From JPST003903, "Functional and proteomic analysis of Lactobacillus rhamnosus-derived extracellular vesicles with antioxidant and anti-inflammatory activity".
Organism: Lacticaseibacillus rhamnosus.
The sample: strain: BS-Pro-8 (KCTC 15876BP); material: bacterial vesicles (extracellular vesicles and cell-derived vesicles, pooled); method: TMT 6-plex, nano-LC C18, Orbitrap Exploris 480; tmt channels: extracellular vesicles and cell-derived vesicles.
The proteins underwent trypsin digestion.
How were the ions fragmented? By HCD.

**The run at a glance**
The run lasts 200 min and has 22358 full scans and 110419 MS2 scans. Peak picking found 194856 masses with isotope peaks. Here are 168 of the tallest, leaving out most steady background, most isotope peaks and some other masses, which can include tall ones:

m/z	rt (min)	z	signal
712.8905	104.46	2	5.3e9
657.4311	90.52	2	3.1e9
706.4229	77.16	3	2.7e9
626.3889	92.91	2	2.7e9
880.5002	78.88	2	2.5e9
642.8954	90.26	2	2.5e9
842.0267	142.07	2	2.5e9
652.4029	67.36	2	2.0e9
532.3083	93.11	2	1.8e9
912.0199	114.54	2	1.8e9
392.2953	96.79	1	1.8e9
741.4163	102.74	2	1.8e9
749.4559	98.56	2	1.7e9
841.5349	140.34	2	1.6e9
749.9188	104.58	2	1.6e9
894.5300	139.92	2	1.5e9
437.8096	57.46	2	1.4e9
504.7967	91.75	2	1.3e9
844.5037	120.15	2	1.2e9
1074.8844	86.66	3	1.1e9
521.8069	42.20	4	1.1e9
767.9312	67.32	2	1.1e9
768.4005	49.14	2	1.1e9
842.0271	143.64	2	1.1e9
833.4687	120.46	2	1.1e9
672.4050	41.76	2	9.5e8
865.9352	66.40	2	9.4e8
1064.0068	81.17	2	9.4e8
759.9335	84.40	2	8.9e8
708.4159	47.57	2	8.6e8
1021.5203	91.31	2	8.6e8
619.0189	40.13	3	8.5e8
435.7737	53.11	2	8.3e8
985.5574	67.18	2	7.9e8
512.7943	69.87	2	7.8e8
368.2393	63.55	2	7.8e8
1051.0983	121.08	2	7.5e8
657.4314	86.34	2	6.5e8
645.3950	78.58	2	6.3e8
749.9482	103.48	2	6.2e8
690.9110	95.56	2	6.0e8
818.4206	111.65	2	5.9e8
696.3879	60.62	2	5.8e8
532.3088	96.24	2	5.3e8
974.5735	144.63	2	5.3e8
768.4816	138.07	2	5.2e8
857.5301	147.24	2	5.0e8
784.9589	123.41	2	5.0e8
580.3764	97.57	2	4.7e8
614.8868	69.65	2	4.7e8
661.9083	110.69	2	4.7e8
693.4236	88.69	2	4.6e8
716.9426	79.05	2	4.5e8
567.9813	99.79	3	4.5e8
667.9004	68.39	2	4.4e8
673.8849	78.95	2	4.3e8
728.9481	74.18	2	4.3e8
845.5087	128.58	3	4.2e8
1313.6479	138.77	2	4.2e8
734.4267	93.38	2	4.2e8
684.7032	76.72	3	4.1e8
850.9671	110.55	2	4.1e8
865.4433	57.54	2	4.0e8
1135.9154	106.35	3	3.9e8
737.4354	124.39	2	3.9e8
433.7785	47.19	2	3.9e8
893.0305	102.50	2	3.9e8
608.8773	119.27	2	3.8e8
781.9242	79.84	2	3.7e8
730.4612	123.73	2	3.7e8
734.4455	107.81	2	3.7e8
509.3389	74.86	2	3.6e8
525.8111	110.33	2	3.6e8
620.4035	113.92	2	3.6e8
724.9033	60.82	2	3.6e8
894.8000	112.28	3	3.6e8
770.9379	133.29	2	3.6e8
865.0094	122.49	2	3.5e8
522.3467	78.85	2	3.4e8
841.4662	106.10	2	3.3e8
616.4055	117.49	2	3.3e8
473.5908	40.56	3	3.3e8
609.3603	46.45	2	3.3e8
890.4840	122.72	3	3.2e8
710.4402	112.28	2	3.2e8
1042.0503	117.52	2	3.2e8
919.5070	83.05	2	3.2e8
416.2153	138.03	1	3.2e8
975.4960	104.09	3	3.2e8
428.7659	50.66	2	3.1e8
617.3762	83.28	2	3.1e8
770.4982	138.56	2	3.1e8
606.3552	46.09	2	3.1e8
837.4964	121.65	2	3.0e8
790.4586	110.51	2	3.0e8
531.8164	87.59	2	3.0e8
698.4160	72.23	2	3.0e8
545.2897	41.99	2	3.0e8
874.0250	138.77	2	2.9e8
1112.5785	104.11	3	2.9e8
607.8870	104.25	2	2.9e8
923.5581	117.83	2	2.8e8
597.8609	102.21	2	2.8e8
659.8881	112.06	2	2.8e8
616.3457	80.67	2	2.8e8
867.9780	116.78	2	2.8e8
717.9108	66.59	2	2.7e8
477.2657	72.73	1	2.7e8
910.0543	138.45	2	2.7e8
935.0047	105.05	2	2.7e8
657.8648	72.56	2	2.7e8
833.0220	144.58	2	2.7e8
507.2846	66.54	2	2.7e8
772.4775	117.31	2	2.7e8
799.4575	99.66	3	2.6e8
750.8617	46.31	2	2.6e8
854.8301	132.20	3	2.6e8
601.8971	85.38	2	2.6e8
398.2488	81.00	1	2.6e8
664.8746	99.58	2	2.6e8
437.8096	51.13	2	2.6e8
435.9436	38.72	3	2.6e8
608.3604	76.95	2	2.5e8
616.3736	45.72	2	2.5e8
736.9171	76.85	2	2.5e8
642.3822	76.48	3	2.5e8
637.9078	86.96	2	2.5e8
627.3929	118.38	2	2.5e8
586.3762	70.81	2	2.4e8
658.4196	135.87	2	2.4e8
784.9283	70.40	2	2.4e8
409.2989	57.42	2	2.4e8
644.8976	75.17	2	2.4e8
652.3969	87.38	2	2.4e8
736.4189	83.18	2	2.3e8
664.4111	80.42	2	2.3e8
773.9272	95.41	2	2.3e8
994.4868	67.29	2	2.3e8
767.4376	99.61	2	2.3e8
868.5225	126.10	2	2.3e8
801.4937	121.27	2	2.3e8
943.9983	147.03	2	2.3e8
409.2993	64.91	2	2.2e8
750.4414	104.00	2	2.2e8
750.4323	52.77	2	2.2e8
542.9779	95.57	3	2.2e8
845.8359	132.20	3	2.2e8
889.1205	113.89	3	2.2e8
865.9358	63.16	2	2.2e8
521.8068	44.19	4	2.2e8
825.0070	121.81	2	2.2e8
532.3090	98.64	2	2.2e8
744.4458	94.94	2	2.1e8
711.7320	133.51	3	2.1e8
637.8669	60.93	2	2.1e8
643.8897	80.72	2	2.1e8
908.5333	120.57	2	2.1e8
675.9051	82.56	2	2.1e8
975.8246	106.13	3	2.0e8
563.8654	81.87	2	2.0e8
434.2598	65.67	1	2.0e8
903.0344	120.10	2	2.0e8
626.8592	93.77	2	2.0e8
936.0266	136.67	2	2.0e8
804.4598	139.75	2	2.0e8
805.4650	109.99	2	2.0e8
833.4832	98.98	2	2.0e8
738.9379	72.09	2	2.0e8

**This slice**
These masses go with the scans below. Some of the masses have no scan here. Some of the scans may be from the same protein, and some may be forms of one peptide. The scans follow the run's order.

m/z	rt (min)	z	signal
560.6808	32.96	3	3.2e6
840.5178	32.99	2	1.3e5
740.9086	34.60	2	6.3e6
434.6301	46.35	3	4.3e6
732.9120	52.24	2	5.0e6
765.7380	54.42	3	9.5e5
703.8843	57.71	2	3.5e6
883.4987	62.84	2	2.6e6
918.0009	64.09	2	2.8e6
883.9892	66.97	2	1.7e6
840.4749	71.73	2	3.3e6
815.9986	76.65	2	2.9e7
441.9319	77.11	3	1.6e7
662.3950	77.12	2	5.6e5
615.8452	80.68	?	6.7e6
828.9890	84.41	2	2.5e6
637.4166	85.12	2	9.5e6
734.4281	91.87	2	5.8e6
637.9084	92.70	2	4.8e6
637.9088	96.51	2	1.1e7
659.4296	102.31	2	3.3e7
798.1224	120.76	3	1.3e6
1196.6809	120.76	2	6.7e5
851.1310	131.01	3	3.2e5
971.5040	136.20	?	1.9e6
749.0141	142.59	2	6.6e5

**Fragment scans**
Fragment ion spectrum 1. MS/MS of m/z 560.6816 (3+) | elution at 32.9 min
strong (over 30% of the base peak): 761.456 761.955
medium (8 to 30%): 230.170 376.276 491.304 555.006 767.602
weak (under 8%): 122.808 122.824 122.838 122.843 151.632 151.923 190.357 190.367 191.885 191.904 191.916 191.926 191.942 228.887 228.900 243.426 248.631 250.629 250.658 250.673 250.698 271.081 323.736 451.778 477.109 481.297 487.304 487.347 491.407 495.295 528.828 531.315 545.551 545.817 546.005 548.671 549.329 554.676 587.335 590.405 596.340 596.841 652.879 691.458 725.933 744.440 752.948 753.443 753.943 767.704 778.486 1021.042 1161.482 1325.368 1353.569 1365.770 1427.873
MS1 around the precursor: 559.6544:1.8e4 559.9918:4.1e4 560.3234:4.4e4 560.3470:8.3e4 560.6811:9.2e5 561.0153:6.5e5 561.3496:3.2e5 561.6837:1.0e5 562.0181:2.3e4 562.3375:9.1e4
Match: [TMT6plex]-SK[TMT6plex]NNSTTIK[TMT6plex]
Certainty: 99%
Next best: n/a
Protein: Uncharacterized protein (HWN39_01390, A0A179YDV3)
Assigned peaks:
y1 376.276
y3 590.405
y4 691.458
y5 778.486
b4++ 451.778
b5++ 495.295
b6++ 545.817
b7++ 596.340
b8++ 652.879
y5-NH3 761.456
b7-H2O++ 587.335
p-H2O+++ 554.676
p-NH3+++ 555.006
tag ion 230.170

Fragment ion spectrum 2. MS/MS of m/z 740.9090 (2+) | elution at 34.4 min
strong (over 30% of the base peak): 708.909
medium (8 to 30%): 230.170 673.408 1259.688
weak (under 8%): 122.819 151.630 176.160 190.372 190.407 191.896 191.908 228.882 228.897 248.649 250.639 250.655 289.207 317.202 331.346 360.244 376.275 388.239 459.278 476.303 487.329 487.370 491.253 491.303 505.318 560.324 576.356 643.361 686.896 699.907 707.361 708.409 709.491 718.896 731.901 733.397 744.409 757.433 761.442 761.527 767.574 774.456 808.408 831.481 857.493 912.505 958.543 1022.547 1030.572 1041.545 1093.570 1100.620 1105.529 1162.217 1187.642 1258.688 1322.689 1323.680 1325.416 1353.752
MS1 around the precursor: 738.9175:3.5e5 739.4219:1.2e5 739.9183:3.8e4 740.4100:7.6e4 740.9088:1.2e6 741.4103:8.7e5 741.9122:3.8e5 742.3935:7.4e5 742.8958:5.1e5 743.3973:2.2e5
Match: [TMT6plex]-SAATM[Oxidation]TPAEK[TMT6plex]
Certainty: 99%
Next best: n/a
Protein: Uncharacterized protein (HWN39_01390, A0A179YDV3)
Assigned peaks:
y1 376.275
y2 505.318
y3 576.356
y4 673.408
y5 774.456
y7 1022.547
y8 1093.570
b1 317.202
b2 388.239
b3 459.278
b4 560.324
b5 707.361
b6 808.408
y5-NH3 757.433
y6-CH4SO 857.493
y7-CH4SO 958.543
y9-CH4SO 1100.620
b5-CH4SO 643.361
b6-CH4SO 744.409
b8-CH4SO 912.505
b9-CH4SO 1041.545
a1 289.207
a2 360.244
p-CH4SO++ 708.909
p-H2O++ 731.901
tag ion 230.170

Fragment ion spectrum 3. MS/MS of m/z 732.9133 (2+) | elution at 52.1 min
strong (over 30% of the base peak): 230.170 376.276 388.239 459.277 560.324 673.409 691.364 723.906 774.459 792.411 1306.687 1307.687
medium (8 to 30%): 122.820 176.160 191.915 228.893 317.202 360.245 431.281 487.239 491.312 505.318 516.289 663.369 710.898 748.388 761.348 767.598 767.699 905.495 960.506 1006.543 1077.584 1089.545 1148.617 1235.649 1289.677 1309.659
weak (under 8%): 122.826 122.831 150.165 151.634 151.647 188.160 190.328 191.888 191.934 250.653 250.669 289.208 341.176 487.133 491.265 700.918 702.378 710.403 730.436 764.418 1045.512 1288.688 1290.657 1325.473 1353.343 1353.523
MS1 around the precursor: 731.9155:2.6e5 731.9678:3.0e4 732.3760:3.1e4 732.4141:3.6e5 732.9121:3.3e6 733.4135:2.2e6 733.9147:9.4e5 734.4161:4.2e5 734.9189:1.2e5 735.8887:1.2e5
Relative to scan 2, this peptide measures about 15.99 Da lighter. Shared peaks include that scan's b1, b2, b3, b4, y1, y2, y4 and y5. Moved by the same mass: scan 2's b5 to 691.364, b6 to 792.411, y7 to 1006.543, y8 to 1077.584.
Match: [TMT6plex]-SAATMTPAEK[TMT6plex]
Certainty: 99%
Next best: n/a
Protein: Uncharacterized protein (HWN39_01390, A0A179YDV3)
Assigned peaks:
y1 376.276
y2 505.318
y4 673.409
y5 774.459
y6 905.495
y7 1006.543
y8 1077.584
y9 1148.617
b1 317.202
b2 388.239
b3 459.277
b4 560.324
b5 691.364
b6 792.411
b8 960.506
b9 1089.545
a1 289.208
a2 360.245
a3 431.281
a5 663.369
a6 764.418
p-H2O++ 723.906
tag ion 230.170

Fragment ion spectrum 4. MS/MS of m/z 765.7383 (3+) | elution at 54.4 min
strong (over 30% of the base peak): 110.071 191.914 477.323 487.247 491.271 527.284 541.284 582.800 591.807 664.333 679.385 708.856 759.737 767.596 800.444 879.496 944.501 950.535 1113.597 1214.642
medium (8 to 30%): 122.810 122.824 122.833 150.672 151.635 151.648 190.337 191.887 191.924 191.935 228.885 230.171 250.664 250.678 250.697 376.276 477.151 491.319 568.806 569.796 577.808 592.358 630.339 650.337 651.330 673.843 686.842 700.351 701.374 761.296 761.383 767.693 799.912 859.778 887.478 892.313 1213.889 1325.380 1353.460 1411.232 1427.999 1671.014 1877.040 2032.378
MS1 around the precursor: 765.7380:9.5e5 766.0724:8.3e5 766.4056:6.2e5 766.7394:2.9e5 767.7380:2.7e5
Match: [TMT6plex]-QTGNAVSGHTYALSSDTK[TMT6plex]
Certainty: 99%
Next best: n/a
Protein: CdaA regulatory protein CdaR (CYJ91_04305, A0AAP8J2K5)
Assigned peaks:
y1 376.276
y2 477.323
y4 679.385
y6 879.496
y7 950.535
y8 1113.597
y9 1214.642
b4 630.339
b5 701.374
b6 800.444
b7 887.478
b8 944.501
b9++ 541.284
b10++ 591.807
b12++ 708.856
b10-H2O++ 582.800
b11-H2O++ 664.333
b12-NH3++ 700.351
b14-H2O++ 799.912
p-H2O+++ 759.737
imm H 110.071
tag ion 230.171

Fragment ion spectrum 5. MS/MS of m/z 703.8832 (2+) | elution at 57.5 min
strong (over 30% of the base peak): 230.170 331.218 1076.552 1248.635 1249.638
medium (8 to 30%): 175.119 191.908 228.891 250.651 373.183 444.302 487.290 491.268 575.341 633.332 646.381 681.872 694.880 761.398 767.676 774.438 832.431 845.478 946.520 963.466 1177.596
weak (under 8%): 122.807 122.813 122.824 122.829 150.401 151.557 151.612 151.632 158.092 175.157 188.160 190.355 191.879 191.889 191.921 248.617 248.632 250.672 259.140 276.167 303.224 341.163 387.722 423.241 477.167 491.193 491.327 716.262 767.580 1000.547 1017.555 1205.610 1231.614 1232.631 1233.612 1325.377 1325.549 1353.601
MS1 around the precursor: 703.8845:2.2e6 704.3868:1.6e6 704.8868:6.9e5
Match: [TMT6plex]-TLMAQATANTR
Certainty: 99%
Next best: n/a
Protein: Uncharacterized protein (HWN39_01390, A0A179YDV3)
Assigned peaks:
y1 175.119
y2 276.167
y6 633.332
y7 761.398
y8 832.431
y9 963.466
y10 1076.552
b1 331.218
b2 444.302
b3 575.341
b4 646.381
b5 774.438
b6 845.478
b7 946.520
b8 1017.555
y1-NH3 158.092
y2-NH3 259.140
y3-NH3 373.183
a1 303.224
p-H2O++ 694.880
tag ion 230.170

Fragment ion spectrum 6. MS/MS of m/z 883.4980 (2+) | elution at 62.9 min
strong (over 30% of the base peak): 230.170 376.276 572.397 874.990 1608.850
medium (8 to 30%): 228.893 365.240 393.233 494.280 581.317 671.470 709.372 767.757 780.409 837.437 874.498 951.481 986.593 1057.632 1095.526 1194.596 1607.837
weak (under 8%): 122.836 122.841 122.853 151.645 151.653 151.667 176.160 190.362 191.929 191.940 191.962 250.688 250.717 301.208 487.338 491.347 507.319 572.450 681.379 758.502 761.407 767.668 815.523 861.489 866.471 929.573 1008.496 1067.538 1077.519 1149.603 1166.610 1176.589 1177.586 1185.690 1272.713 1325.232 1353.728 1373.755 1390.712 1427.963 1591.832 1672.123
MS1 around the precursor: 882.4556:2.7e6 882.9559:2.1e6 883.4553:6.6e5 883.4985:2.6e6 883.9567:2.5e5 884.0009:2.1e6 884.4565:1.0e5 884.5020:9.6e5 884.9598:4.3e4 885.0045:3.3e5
Match: [TMT6plex]-YTSQAGNGSVPVK[TMT6plex]
Certainty: 99%
Next best: n/a
Protein: Uncharacterized protein (HWN39_01390, A0A179YDV3)
Assigned peaks:
y1 376.276
y3 572.397
y4 671.470
y5 758.502
y6 815.523
y7 929.573
y8 986.593
y9 1057.632
y10 1185.690
y11 1272.713
y12 1373.755
b1 393.233
b2 494.280
b3 581.317
b4 709.372
b5 780.409
b6 837.437
b7 951.481
b8 1008.496
b9 1095.526
b10 1194.596
b12 1390.712
b9-H2O 1077.519
b10-H2O 1176.589
b10-NH3 1177.586
a1 365.240
a4 681.379
a9 1067.538
p-H2O++ 874.498
p-NH3++ 874.990
tag ion 230.170

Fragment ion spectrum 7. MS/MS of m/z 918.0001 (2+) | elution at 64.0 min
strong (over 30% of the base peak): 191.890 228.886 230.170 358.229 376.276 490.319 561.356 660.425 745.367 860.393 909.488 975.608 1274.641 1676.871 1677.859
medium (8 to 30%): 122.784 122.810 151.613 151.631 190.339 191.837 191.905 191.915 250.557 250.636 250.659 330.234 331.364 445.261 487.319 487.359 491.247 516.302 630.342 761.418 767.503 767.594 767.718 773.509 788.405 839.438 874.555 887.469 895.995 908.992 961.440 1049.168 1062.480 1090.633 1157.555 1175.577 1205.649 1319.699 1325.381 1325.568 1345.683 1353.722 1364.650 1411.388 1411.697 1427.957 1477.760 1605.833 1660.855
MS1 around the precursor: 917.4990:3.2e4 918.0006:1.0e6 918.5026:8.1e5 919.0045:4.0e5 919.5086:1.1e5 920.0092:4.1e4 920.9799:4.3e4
Match: [TMT6plex]-QSANDDTTLVANK[TMT6plex]
Certainty: 99%
Next best: n/a
Protein: CdaA regulatory protein CdaR (CYJ91_04305, A0AAP8J2K5)
Assigned peaks:
y1 376.276
y2 490.319
y3 561.356
y4 660.425
y5 773.509
y6 874.555
y7 975.608
y8 1090.633
y9 1205.649
y10 1319.699
y12 1477.760
b1 358.229
b2 445.261
b3 516.302
b4 630.342
b5 745.367
b6 860.393
b7 961.440
b8 1062.480
b9 1175.577
b10 1274.641
b11 1345.683
b9-H2O 1157.555
a1 330.234
p-H2O++ 908.992
p-NH3++ 909.488
tag ion 230.170

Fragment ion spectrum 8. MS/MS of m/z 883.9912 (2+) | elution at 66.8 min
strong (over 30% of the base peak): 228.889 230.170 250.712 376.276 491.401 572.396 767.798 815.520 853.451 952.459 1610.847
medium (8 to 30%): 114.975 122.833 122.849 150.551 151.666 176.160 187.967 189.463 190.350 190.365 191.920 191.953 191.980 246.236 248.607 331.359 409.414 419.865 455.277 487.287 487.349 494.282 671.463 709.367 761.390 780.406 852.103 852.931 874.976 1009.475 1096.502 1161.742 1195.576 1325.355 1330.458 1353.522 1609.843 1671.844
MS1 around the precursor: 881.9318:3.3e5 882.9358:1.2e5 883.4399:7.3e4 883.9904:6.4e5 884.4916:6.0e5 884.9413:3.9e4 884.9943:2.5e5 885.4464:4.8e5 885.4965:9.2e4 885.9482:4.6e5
Relative to scan 6, the neutral mass is about 0.99 Da heavier. Shared peaks include scan 6's b2, b4, b5, y1, y3, y4 and y6. Moved by the same mass: scan 6's b7 to 952.459, b8 to 1009.475, b9 to 1096.502, b10 to 1195.576.
Match: [TMT6plex]-YTSQAGN[Deamidated]GSVPVK[TMT6plex]
Certainty: 99%
Next best: n/a
Protein: Uncharacterized protein (HWN39_01390, A0A179YDV3)
Assigned peaks:
y1 376.276
y3 572.396
y4 671.463
y6 815.520
b2 494.282
b4 709.367
b5 780.406
b7 952.459
b8 1009.475
b9 1096.502
b10 1195.576
p-H2O++ 874.976
tag ion 230.170

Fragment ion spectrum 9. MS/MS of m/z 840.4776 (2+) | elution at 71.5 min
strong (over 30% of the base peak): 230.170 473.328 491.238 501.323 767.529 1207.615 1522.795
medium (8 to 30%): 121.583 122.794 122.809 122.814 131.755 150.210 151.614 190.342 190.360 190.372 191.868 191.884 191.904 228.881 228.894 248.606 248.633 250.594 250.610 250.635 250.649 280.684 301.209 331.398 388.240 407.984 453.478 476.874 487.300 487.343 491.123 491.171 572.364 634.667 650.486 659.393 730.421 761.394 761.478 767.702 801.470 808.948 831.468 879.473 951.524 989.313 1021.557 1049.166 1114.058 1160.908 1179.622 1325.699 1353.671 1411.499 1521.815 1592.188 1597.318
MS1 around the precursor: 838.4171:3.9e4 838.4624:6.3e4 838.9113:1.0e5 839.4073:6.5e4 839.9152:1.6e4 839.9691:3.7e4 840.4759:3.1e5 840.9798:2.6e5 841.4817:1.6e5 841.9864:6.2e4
Match: [TMT6plex]-ASIASGYAAGEPK[TMT6plex]
Certainty: 99%
Next best: n/a
Protein: CdaA regulatory protein CdaR (CYJ91_04305, A0AAP8J2K5)
Assigned peaks:
y2 473.328
y5 730.421
y6 801.470
y10 1179.622
b1 301.209
b2 388.240
b3 501.323
b4 572.364
b5 659.393
b7 879.473
b9 1021.557
b11 1207.615
p-H2O++ 831.468
tag ion 230.170

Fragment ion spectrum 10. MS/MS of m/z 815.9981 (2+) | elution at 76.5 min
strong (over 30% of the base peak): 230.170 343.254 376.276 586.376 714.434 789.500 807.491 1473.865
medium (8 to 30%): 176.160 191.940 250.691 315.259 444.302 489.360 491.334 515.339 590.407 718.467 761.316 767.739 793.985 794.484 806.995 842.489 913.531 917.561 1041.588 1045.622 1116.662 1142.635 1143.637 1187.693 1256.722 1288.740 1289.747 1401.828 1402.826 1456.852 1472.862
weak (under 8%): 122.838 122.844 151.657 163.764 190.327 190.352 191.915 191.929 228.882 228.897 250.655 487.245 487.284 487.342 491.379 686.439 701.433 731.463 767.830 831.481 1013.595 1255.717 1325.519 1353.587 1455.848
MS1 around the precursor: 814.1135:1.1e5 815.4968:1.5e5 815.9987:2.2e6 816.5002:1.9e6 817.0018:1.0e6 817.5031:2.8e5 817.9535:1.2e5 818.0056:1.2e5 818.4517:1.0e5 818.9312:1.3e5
Match: [TMT6plex]-LTAAQQAQTLK[TMT6plex]
Certainty: 99%
Next best: n/a
Protein: Uncharacterized protein (HWN39_01390, A0A179YDV3)
Assigned peaks:
y1 376.276
y2 489.360
y3 590.407
y4 718.467
y5 789.500
y6 917.561
y7 1045.622
y8 1116.662
y9 1187.693
y10 1288.740
b1 343.254
b2 444.302
b3 515.339
b4 586.376
b5 714.434
b6 842.489
b7 913.531
b8 1041.588
b9 1142.635
b10 1255.717
y4-NH3 701.433
a1 315.259
a3 487.342
a5 686.439
a8 1013.595
p-H2O++ 806.995
p-NH3++ 807.491
tag ion 230.170
b9 13C 1143.637
b10 13C 1256.722
y10 13C 1289.747

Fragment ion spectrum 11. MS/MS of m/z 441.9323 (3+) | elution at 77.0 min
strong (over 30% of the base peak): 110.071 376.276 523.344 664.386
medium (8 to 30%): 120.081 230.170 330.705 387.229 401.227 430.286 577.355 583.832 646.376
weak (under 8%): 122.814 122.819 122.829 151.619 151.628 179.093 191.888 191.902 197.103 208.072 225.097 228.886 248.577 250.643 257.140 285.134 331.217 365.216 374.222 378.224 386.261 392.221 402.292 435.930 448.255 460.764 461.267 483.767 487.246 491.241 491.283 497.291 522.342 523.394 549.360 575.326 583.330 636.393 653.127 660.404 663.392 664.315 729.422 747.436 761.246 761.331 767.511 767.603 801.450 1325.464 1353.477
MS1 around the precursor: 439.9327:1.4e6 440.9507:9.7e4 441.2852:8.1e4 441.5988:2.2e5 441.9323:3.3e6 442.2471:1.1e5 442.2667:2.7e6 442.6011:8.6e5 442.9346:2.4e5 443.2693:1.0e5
Match: [TMT6plex]-TVFSHFK[TMT6plex]
Certainty: 99%
Next best: n/a
Protein: Uncharacterized protein (HWN39_01390, A0A179YDV3)
Assigned peaks:
y1 376.276
y2 523.344
y3 660.404
y3++ 330.705
y4 747.436
y4++ 374.222
y6++ 497.291
b1 331.217
b2 430.286
b3 577.355
b4 664.386
b5 801.450
b5++ 401.227
y4-H2O 729.422
y4-H2O++ 365.216
b4-H2O 646.376
b5-H2O++ 392.221
a2 402.292
a3 549.360
a4 636.393
p-H2O+++ 435.930
SH-CO internal 197.103
SH internal 225.097
HF-CO internal 257.140
HF internal 285.134
imm H 110.071
imm F 120.081
tag ion 230.170

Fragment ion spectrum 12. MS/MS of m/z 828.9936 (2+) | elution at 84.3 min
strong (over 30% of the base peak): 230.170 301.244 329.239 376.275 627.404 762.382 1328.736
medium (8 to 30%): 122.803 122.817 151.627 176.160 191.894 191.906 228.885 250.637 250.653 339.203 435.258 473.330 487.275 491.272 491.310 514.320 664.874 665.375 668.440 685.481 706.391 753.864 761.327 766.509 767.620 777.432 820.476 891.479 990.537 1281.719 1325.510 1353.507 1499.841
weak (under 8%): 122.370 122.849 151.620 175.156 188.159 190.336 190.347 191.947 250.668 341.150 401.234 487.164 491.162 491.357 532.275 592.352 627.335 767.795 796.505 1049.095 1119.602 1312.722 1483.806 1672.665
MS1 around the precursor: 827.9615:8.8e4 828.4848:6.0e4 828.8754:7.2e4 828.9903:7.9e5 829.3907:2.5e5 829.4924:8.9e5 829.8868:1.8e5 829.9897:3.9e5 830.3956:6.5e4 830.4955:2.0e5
Match: [TMT6plex]-VPLQVNANTDK[TMT6plex]
Certainty: 99%
Next best: n/a
Protein: CdaA regulatory protein CdaR (CYJ91_04305, A0AAP8J2K5)
Assigned peaks:
y1 376.275
y2 491.310
y3 592.352
y4 706.391
y5 777.432
y6 891.479
y7 990.537
y10 1328.736
y10++ 664.874
b1 329.239
b5 766.509
b10 1281.719
a1 301.244
p-NH3++ 820.476
PLQ internal 339.203
tag ion 230.170
y10++ 13C 665.375

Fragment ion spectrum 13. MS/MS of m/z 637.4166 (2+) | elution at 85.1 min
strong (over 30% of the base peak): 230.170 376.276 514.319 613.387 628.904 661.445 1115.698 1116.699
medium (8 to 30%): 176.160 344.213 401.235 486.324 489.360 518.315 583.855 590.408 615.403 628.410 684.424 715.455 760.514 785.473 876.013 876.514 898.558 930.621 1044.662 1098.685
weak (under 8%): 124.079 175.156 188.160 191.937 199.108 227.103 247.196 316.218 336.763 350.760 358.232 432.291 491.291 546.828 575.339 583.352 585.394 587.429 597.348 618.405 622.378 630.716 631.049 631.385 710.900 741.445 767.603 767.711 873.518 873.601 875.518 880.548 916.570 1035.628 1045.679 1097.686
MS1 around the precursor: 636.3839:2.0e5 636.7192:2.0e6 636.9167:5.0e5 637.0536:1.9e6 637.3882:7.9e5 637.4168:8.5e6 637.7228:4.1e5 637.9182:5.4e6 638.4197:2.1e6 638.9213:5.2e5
Match: [TMT6plex]-NGLVATIK[TMT6plex]
Certainty: 99%
Next best: n/a
Protein: Uncharacterized protein (HWN39_01390, A0A179YDV3)
Assigned peaks:
y1 376.276
y2 489.360
y3 590.408
y4 661.445
y5 760.514
y6 873.601
y7 930.621
b1 344.213
b2 401.235
b3 514.319
b4 613.387
b5 684.424
b6 785.473
b7 898.558
b7-H2O 880.548
a1 316.218
a3 486.324
a4 585.394
p-H2O++ 628.410
p-NH3++ 628.904
tag ion 230.170

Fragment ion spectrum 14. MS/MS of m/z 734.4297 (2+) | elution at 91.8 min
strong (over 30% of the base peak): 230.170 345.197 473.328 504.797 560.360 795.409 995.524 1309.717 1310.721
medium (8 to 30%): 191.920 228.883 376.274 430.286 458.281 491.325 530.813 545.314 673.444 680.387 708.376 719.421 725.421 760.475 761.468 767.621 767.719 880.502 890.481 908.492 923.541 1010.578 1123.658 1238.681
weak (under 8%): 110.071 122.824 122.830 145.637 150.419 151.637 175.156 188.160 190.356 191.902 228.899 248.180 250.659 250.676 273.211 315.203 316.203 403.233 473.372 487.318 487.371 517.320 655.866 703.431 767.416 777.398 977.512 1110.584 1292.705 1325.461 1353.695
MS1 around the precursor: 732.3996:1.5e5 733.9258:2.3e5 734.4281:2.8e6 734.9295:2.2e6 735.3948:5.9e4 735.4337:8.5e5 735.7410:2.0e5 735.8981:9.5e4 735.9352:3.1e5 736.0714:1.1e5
Match: [TMT6plex]-DLSYSISPK[TMT6plex]
Certainty: 99%
Next best: n/a
Protein: CdaA regulatory protein CdaR (CYJ91_04305, A0AAP8J2K5)
Assigned peaks:
y1 376.274
y2 473.328
y3 560.360
y4 673.444
y5 760.475
y6 923.541
y7 1010.578
y8 1123.658
b1 345.197
b2 458.281
b3 545.314
b4 708.376
b5 795.409
b6 908.492
b7 995.524
b5-H2O 777.398
b6-H2O 890.481
b7-H2O 977.512
a2 430.286
a3 517.320
a5 767.416
a6 880.502
p-H2O++ 725.421
tag ion 230.170

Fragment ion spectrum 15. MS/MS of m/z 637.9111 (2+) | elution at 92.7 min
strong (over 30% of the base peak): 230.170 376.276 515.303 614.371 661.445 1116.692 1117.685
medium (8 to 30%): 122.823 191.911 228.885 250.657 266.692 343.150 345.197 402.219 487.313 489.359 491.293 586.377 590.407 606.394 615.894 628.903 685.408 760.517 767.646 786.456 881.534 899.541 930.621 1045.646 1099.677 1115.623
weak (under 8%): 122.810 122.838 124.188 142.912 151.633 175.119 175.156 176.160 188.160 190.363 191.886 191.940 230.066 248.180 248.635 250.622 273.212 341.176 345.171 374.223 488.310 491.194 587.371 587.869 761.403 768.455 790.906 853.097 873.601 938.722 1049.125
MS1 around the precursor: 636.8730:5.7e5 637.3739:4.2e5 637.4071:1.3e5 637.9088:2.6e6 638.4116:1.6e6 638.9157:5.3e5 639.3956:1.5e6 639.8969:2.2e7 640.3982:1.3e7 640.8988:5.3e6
Against scan 13, this peptide measures about 0.99 Da heavier. The peaks in common include that scan's y1, y2, y3, y4, y5, y6 and y7. Shifted by that mass: that scan's b1 to 345.197, b2 to 402.219, b3 to 515.303, b4 to 614.371, b5 to 685.408.
Match: [TMT6plex]-N[Deamidated]GLVATIK[TMT6plex]
Certainty: 99%
Next best: n/a
Protein: Uncharacterized protein (HWN39_01390, A0A179YDV3)
Assigned peaks:
y1 376.276
y2 489.359
y3 590.407
y4 661.445
y5 760.517
y6 873.601
y7 930.621
b1 345.197
b2 402.219
b3 515.303
b4 614.371
b5 685.408
b6 786.456
b7 899.541
b7-H2O 881.534
a2 374.223
a3 487.313
a4 586.377
p-H2O++ 628.903
tag ion 230.170

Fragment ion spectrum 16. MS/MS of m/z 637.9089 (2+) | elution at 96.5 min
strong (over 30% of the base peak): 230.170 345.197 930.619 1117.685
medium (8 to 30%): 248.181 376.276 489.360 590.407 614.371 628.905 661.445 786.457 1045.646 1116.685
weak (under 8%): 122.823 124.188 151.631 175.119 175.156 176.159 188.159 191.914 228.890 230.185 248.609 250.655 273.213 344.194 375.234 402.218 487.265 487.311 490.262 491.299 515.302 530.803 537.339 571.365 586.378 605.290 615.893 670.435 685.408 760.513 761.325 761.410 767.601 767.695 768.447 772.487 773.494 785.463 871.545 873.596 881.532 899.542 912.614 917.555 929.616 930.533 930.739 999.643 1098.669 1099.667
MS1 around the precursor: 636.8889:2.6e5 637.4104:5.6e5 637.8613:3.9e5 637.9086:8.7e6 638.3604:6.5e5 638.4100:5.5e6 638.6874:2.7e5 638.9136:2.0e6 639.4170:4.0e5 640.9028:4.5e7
Same precursor as scan 15, but 4 min later. The peaks in common include scan 15's b7, y1, y2, y3, y4, y5, y6 and y7.
Match: [TMT6plex]-N[Deamidated]GLVATIK[TMT6plex]
Certainty: 99%
Next best: n/a
Protein: Uncharacterized protein (HWN39_01390, A0A179YDV3)
Assigned peaks:
y1 376.276
y2 489.360
y3 590.407
y4 661.445
y5 760.513
y6 873.596
y7 930.619
b1 345.197
b2 402.218
b3 515.302
b4 614.371
b5 685.408
b6 786.457
b7 899.542
y7-H2O 912.614
b6-H2O 768.447
b7-H2O 881.532
a3 487.311
a4 586.378
a7 871.545
p-H2O++ 628.905
tag ion 230.170

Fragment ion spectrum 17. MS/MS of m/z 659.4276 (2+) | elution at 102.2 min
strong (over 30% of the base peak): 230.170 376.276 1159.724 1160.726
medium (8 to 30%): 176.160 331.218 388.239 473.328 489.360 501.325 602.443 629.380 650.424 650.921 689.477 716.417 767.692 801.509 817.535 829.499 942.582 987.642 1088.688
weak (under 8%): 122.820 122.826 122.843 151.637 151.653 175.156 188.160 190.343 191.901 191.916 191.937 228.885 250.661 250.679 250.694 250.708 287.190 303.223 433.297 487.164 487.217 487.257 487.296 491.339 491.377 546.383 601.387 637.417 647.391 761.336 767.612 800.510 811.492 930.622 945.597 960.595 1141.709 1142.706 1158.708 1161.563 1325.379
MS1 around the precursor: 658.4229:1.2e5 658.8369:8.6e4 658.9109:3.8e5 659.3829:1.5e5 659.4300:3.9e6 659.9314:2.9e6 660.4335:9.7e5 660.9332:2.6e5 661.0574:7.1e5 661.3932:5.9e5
Match: [TMT6plex]-TGIQSILK[TMT6plex]
Certainty: 99%
Next best: n/a
Protein: Uncharacterized protein (HWN39_01390, A0A179YDV3)
Assigned peaks:
y1 376.276
y2 489.360
y3 602.443
y4 689.477
y5 817.535
y6 930.622
y7 987.642
b1 331.218
b2 388.239
b3 501.325
b4 629.380
b5 716.417
b6 829.499
b7 942.582
y5-NH3 800.510
b6-H2O 811.492
a1 303.223
a3 473.328
a4 601.387
a6 801.509
p-H2O++ 650.424
p-NH3++ 650.921
tag ion 230.170

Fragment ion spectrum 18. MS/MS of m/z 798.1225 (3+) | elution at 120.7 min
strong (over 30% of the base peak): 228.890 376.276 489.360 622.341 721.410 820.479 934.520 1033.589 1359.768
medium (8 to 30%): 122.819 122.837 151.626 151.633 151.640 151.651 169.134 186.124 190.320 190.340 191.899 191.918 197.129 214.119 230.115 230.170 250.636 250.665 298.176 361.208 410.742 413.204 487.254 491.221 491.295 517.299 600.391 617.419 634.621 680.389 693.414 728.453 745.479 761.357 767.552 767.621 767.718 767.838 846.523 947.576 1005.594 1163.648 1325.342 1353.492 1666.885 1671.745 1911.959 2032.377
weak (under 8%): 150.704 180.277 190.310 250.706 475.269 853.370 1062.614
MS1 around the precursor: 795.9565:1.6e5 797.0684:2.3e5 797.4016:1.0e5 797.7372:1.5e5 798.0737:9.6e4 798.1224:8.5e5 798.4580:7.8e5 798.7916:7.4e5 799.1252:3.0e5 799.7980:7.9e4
Match: [TMT6plex]-SGTFVVNVPVTDTTQQIK[TMT6plex]
Certainty: 99%
Next best: n/a
Protein: Uncharacterized protein (HWN39_01390, A0A179YDV3)
Assigned peaks:
y1 376.276
y2 489.360
y3 617.419
y4 745.479
y5 846.523
y6 947.576
y8 1163.648
y10 1359.768
y10++ 680.389
b3 475.269
b4 622.341
b5 721.410
b6 820.479
b7 934.520
b8 1033.589
y3-NH3 600.391
y4-NH3 728.453
a5 693.414
a8 1005.594
VP-CO internal 169.134
VN-CO internal 186.124
VP internal 197.129
VN internal 214.119
TQ internal 230.115
PVT internal 298.176
PVTD internal 413.204
tag ion 230.170

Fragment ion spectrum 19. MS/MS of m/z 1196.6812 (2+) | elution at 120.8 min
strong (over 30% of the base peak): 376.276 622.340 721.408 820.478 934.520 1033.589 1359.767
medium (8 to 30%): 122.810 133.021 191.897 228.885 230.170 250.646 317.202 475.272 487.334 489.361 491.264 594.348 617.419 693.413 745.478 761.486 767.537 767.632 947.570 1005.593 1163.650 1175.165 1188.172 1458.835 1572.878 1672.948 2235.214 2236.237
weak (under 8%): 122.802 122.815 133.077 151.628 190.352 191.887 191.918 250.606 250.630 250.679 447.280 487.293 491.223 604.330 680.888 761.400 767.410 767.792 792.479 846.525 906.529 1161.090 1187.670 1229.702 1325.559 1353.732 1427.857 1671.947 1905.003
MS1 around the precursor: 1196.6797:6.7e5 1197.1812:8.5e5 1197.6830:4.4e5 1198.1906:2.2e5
Same neutral mass as scan 18, in a different charge state and at about the same time. The peaks in common include that scan's y1, y2, y3, y4, y5, y6, y8 and y10.
Match: [TMT6plex]-SGTFVVNVPVTDTTQQIK[TMT6plex]
Certainty: 99%
Next best: n/a
Protein: Uncharacterized protein (HWN39_01390, A0A179YDV3)
Assigned peaks:
y1 376.276
y2 489.361
y3 617.419
y4 745.478
y5 846.525
y6 947.570
y8 1163.650
y10 1359.767
y11 1458.835
y12 1572.878
y13 1671.947
b1 317.202
b3 475.272
b4 622.340
b5 721.408
b6 820.478
b7 934.520
b8 1033.589
b10 1229.702
b4-H2O 604.330
a3 447.280
a4 594.348
a5 693.413
a6 792.479
a7 906.529
a8 1005.593
p-H2O++ 1187.670
p-NH3++ 1188.172
tag ion 230.170

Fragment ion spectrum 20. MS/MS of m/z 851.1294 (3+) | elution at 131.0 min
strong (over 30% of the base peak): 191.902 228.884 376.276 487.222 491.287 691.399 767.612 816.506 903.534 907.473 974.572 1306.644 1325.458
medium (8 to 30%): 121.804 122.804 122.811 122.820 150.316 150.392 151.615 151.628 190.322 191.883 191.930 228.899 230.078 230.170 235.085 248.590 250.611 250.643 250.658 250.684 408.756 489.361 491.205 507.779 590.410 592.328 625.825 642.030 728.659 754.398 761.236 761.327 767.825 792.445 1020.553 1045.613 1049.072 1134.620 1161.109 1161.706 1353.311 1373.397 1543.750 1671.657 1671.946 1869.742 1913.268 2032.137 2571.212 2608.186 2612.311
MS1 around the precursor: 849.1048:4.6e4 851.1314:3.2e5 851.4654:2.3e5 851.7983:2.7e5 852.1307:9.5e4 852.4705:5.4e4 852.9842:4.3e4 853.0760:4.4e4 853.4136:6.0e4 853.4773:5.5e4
Match: [TMT6plex]-TFNVTDLNDGISAASPETIK[TMT6plex]
Certainty: 99%
Next best: n/a
Protein: CdaA regulatory protein CdaR (CYJ91_04305, A0AAP8J2K5)
Assigned peaks:
y1 376.276
y2 489.361
y3 590.410
y5 816.506
y5++ 408.756
y6 903.534
y7 974.572
y8 1045.613
b3 592.328
b4 691.399
b5 792.445
b6 907.473
b7 1020.553
b10 1306.644
tag ion 230.170

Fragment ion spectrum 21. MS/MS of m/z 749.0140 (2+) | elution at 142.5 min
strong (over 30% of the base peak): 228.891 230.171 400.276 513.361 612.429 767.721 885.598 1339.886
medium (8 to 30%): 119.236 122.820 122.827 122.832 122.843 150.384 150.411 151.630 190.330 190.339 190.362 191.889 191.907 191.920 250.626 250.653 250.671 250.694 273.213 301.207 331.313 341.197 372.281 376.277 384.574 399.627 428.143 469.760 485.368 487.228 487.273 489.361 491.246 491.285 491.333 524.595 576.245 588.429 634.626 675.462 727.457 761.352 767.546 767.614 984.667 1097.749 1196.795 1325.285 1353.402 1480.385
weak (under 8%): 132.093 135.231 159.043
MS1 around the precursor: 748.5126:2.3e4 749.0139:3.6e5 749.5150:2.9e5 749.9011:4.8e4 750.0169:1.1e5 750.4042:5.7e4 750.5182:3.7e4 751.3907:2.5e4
Match: [TMT6plex]-AVIVPLSVLK[TMT6plex]
Certainty: 99%
Next best: n/a
Protein: Uncharacterized protein (HWN39_01390, A0A179YDV3)
Assigned peaks:
y1 376.277
y2 489.361
y3 588.429
y4 675.462
y6 885.598
y7 984.667
y8 1097.749
b1 301.207
b2 400.276
b3 513.361
b4 612.429
a1 273.213
a2 372.281
a3 485.368
tag ion 230.171

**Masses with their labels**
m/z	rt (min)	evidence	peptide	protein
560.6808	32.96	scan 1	[TMT6plex]-SK[TMT6plex]NNSTTIK[TMT6plex]	Uncharacterized protein (A0A179YDV3)
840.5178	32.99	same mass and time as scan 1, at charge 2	[TMT6plex]-SK[TMT6plex]NNSTTIK[TMT6plex]	Uncharacterized protein (A0A179YDV3)
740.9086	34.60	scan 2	[TMT6plex]-SAATM[Oxidation]TPAEK[TMT6plex]	Uncharacterized protein (A0A179YDV3)
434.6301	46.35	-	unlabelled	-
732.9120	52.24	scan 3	[TMT6plex]-SAATMTPAEK[TMT6plex]	Uncharacterized protein (A0A179YDV3)
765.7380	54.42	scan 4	[TMT6plex]-QTGNAVSGHTYALSSDTK[TMT6plex]	CdaA regulatory protein CdaR (A0AAP8J2K5)
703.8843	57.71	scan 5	[TMT6plex]-TLMAQATANTR	Uncharacterized protein (A0A179YDV3)
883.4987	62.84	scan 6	[TMT6plex]-YTSQAGNGSVPVK[TMT6plex]	Uncharacterized protein (A0A179YDV3)
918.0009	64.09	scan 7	[TMT6plex]-QSANDDTTLVANK[TMT6plex]	CdaA regulatory protein CdaR (A0AAP8J2K5)
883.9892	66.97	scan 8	[TMT6plex]-YTSQAGN[Deamidated]GSVPVK[TMT6plex]	Uncharacterized protein (A0A179YDV3)
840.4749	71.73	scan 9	[TMT6plex]-ASIASGYAAGEPK[TMT6plex]	CdaA regulatory protein CdaR (A0AAP8J2K5)
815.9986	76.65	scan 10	[TMT6plex]-LTAAQQAQTLK[TMT6plex]	Uncharacterized protein (A0A179YDV3)
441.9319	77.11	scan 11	[TMT6plex]-TVFSHFK[TMT6plex]	Uncharacterized protein (A0A179YDV3)
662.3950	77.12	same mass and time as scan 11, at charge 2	[TMT6plex]-TVFSHFK[TMT6plex]	Uncharacterized protein (A0A179YDV3)
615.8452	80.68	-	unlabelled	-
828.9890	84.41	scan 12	[TMT6plex]-VPLQVNANTDK[TMT6plex]	CdaA regulatory protein CdaR (A0AAP8J2K5)
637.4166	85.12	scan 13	[TMT6plex]-NGLVATIK[TMT6plex]	Uncharacterized protein (A0A179YDV3)
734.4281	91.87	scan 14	[TMT6plex]-DLSYSISPK[TMT6plex]	CdaA regulatory protein CdaR (A0AAP8J2K5)
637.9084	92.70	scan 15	[TMT6plex]-N[Deamidated]GLVATIK[TMT6plex]	Uncharacterized protein (A0A179YDV3)
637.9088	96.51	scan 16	[TMT6plex]-N[Deamidated]GLVATIK[TMT6plex]	Uncharacterized protein (A0A179YDV3)
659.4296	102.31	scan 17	[TMT6plex]-TGIQSILK[TMT6plex]	Uncharacterized protein (A0A179YDV3)
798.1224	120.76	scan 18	[TMT6plex]-SGTFVVNVPVTDTTQQIK[TMT6plex]	Uncharacterized protein (A0A179YDV3)
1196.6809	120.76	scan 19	[TMT6plex]-SGTFVVNVPVTDTTQQIK[TMT6plex]	Uncharacterized protein (A0A179YDV3)
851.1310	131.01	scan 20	[TMT6plex]-TFNVTDLNDGISAASPETIK[TMT6plex]	CdaA regulatory protein CdaR (A0AAP8J2K5)
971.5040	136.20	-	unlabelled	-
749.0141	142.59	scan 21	[TMT6plex]-AVIVPLSVLK[TMT6plex]	Uncharacterized protein (A0A179YDV3)

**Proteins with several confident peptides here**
- Scans 1, 2, 3, 5, 6, 8, 10, 11, 13, 15, 16, 17, 18, 19 and 21: 10 peptides of Uncharacterized protein (HWN39_01390, A0A179YDV3). These scans cover residues 33-40, 51-81, 139-170, 180-187, 206-215, 240-246 and 254-262 of its 286 residues.
- Scans 4, 7, 9, 12, 14 and 20: 6 peptides of CdaA regulatory protein CdaR (CYJ91_04305, A0AAP8J2K5). These scans cover residues 36-48, 54-64, 120-128, 151-163, 242-259 and 292-311 of its 365 residues.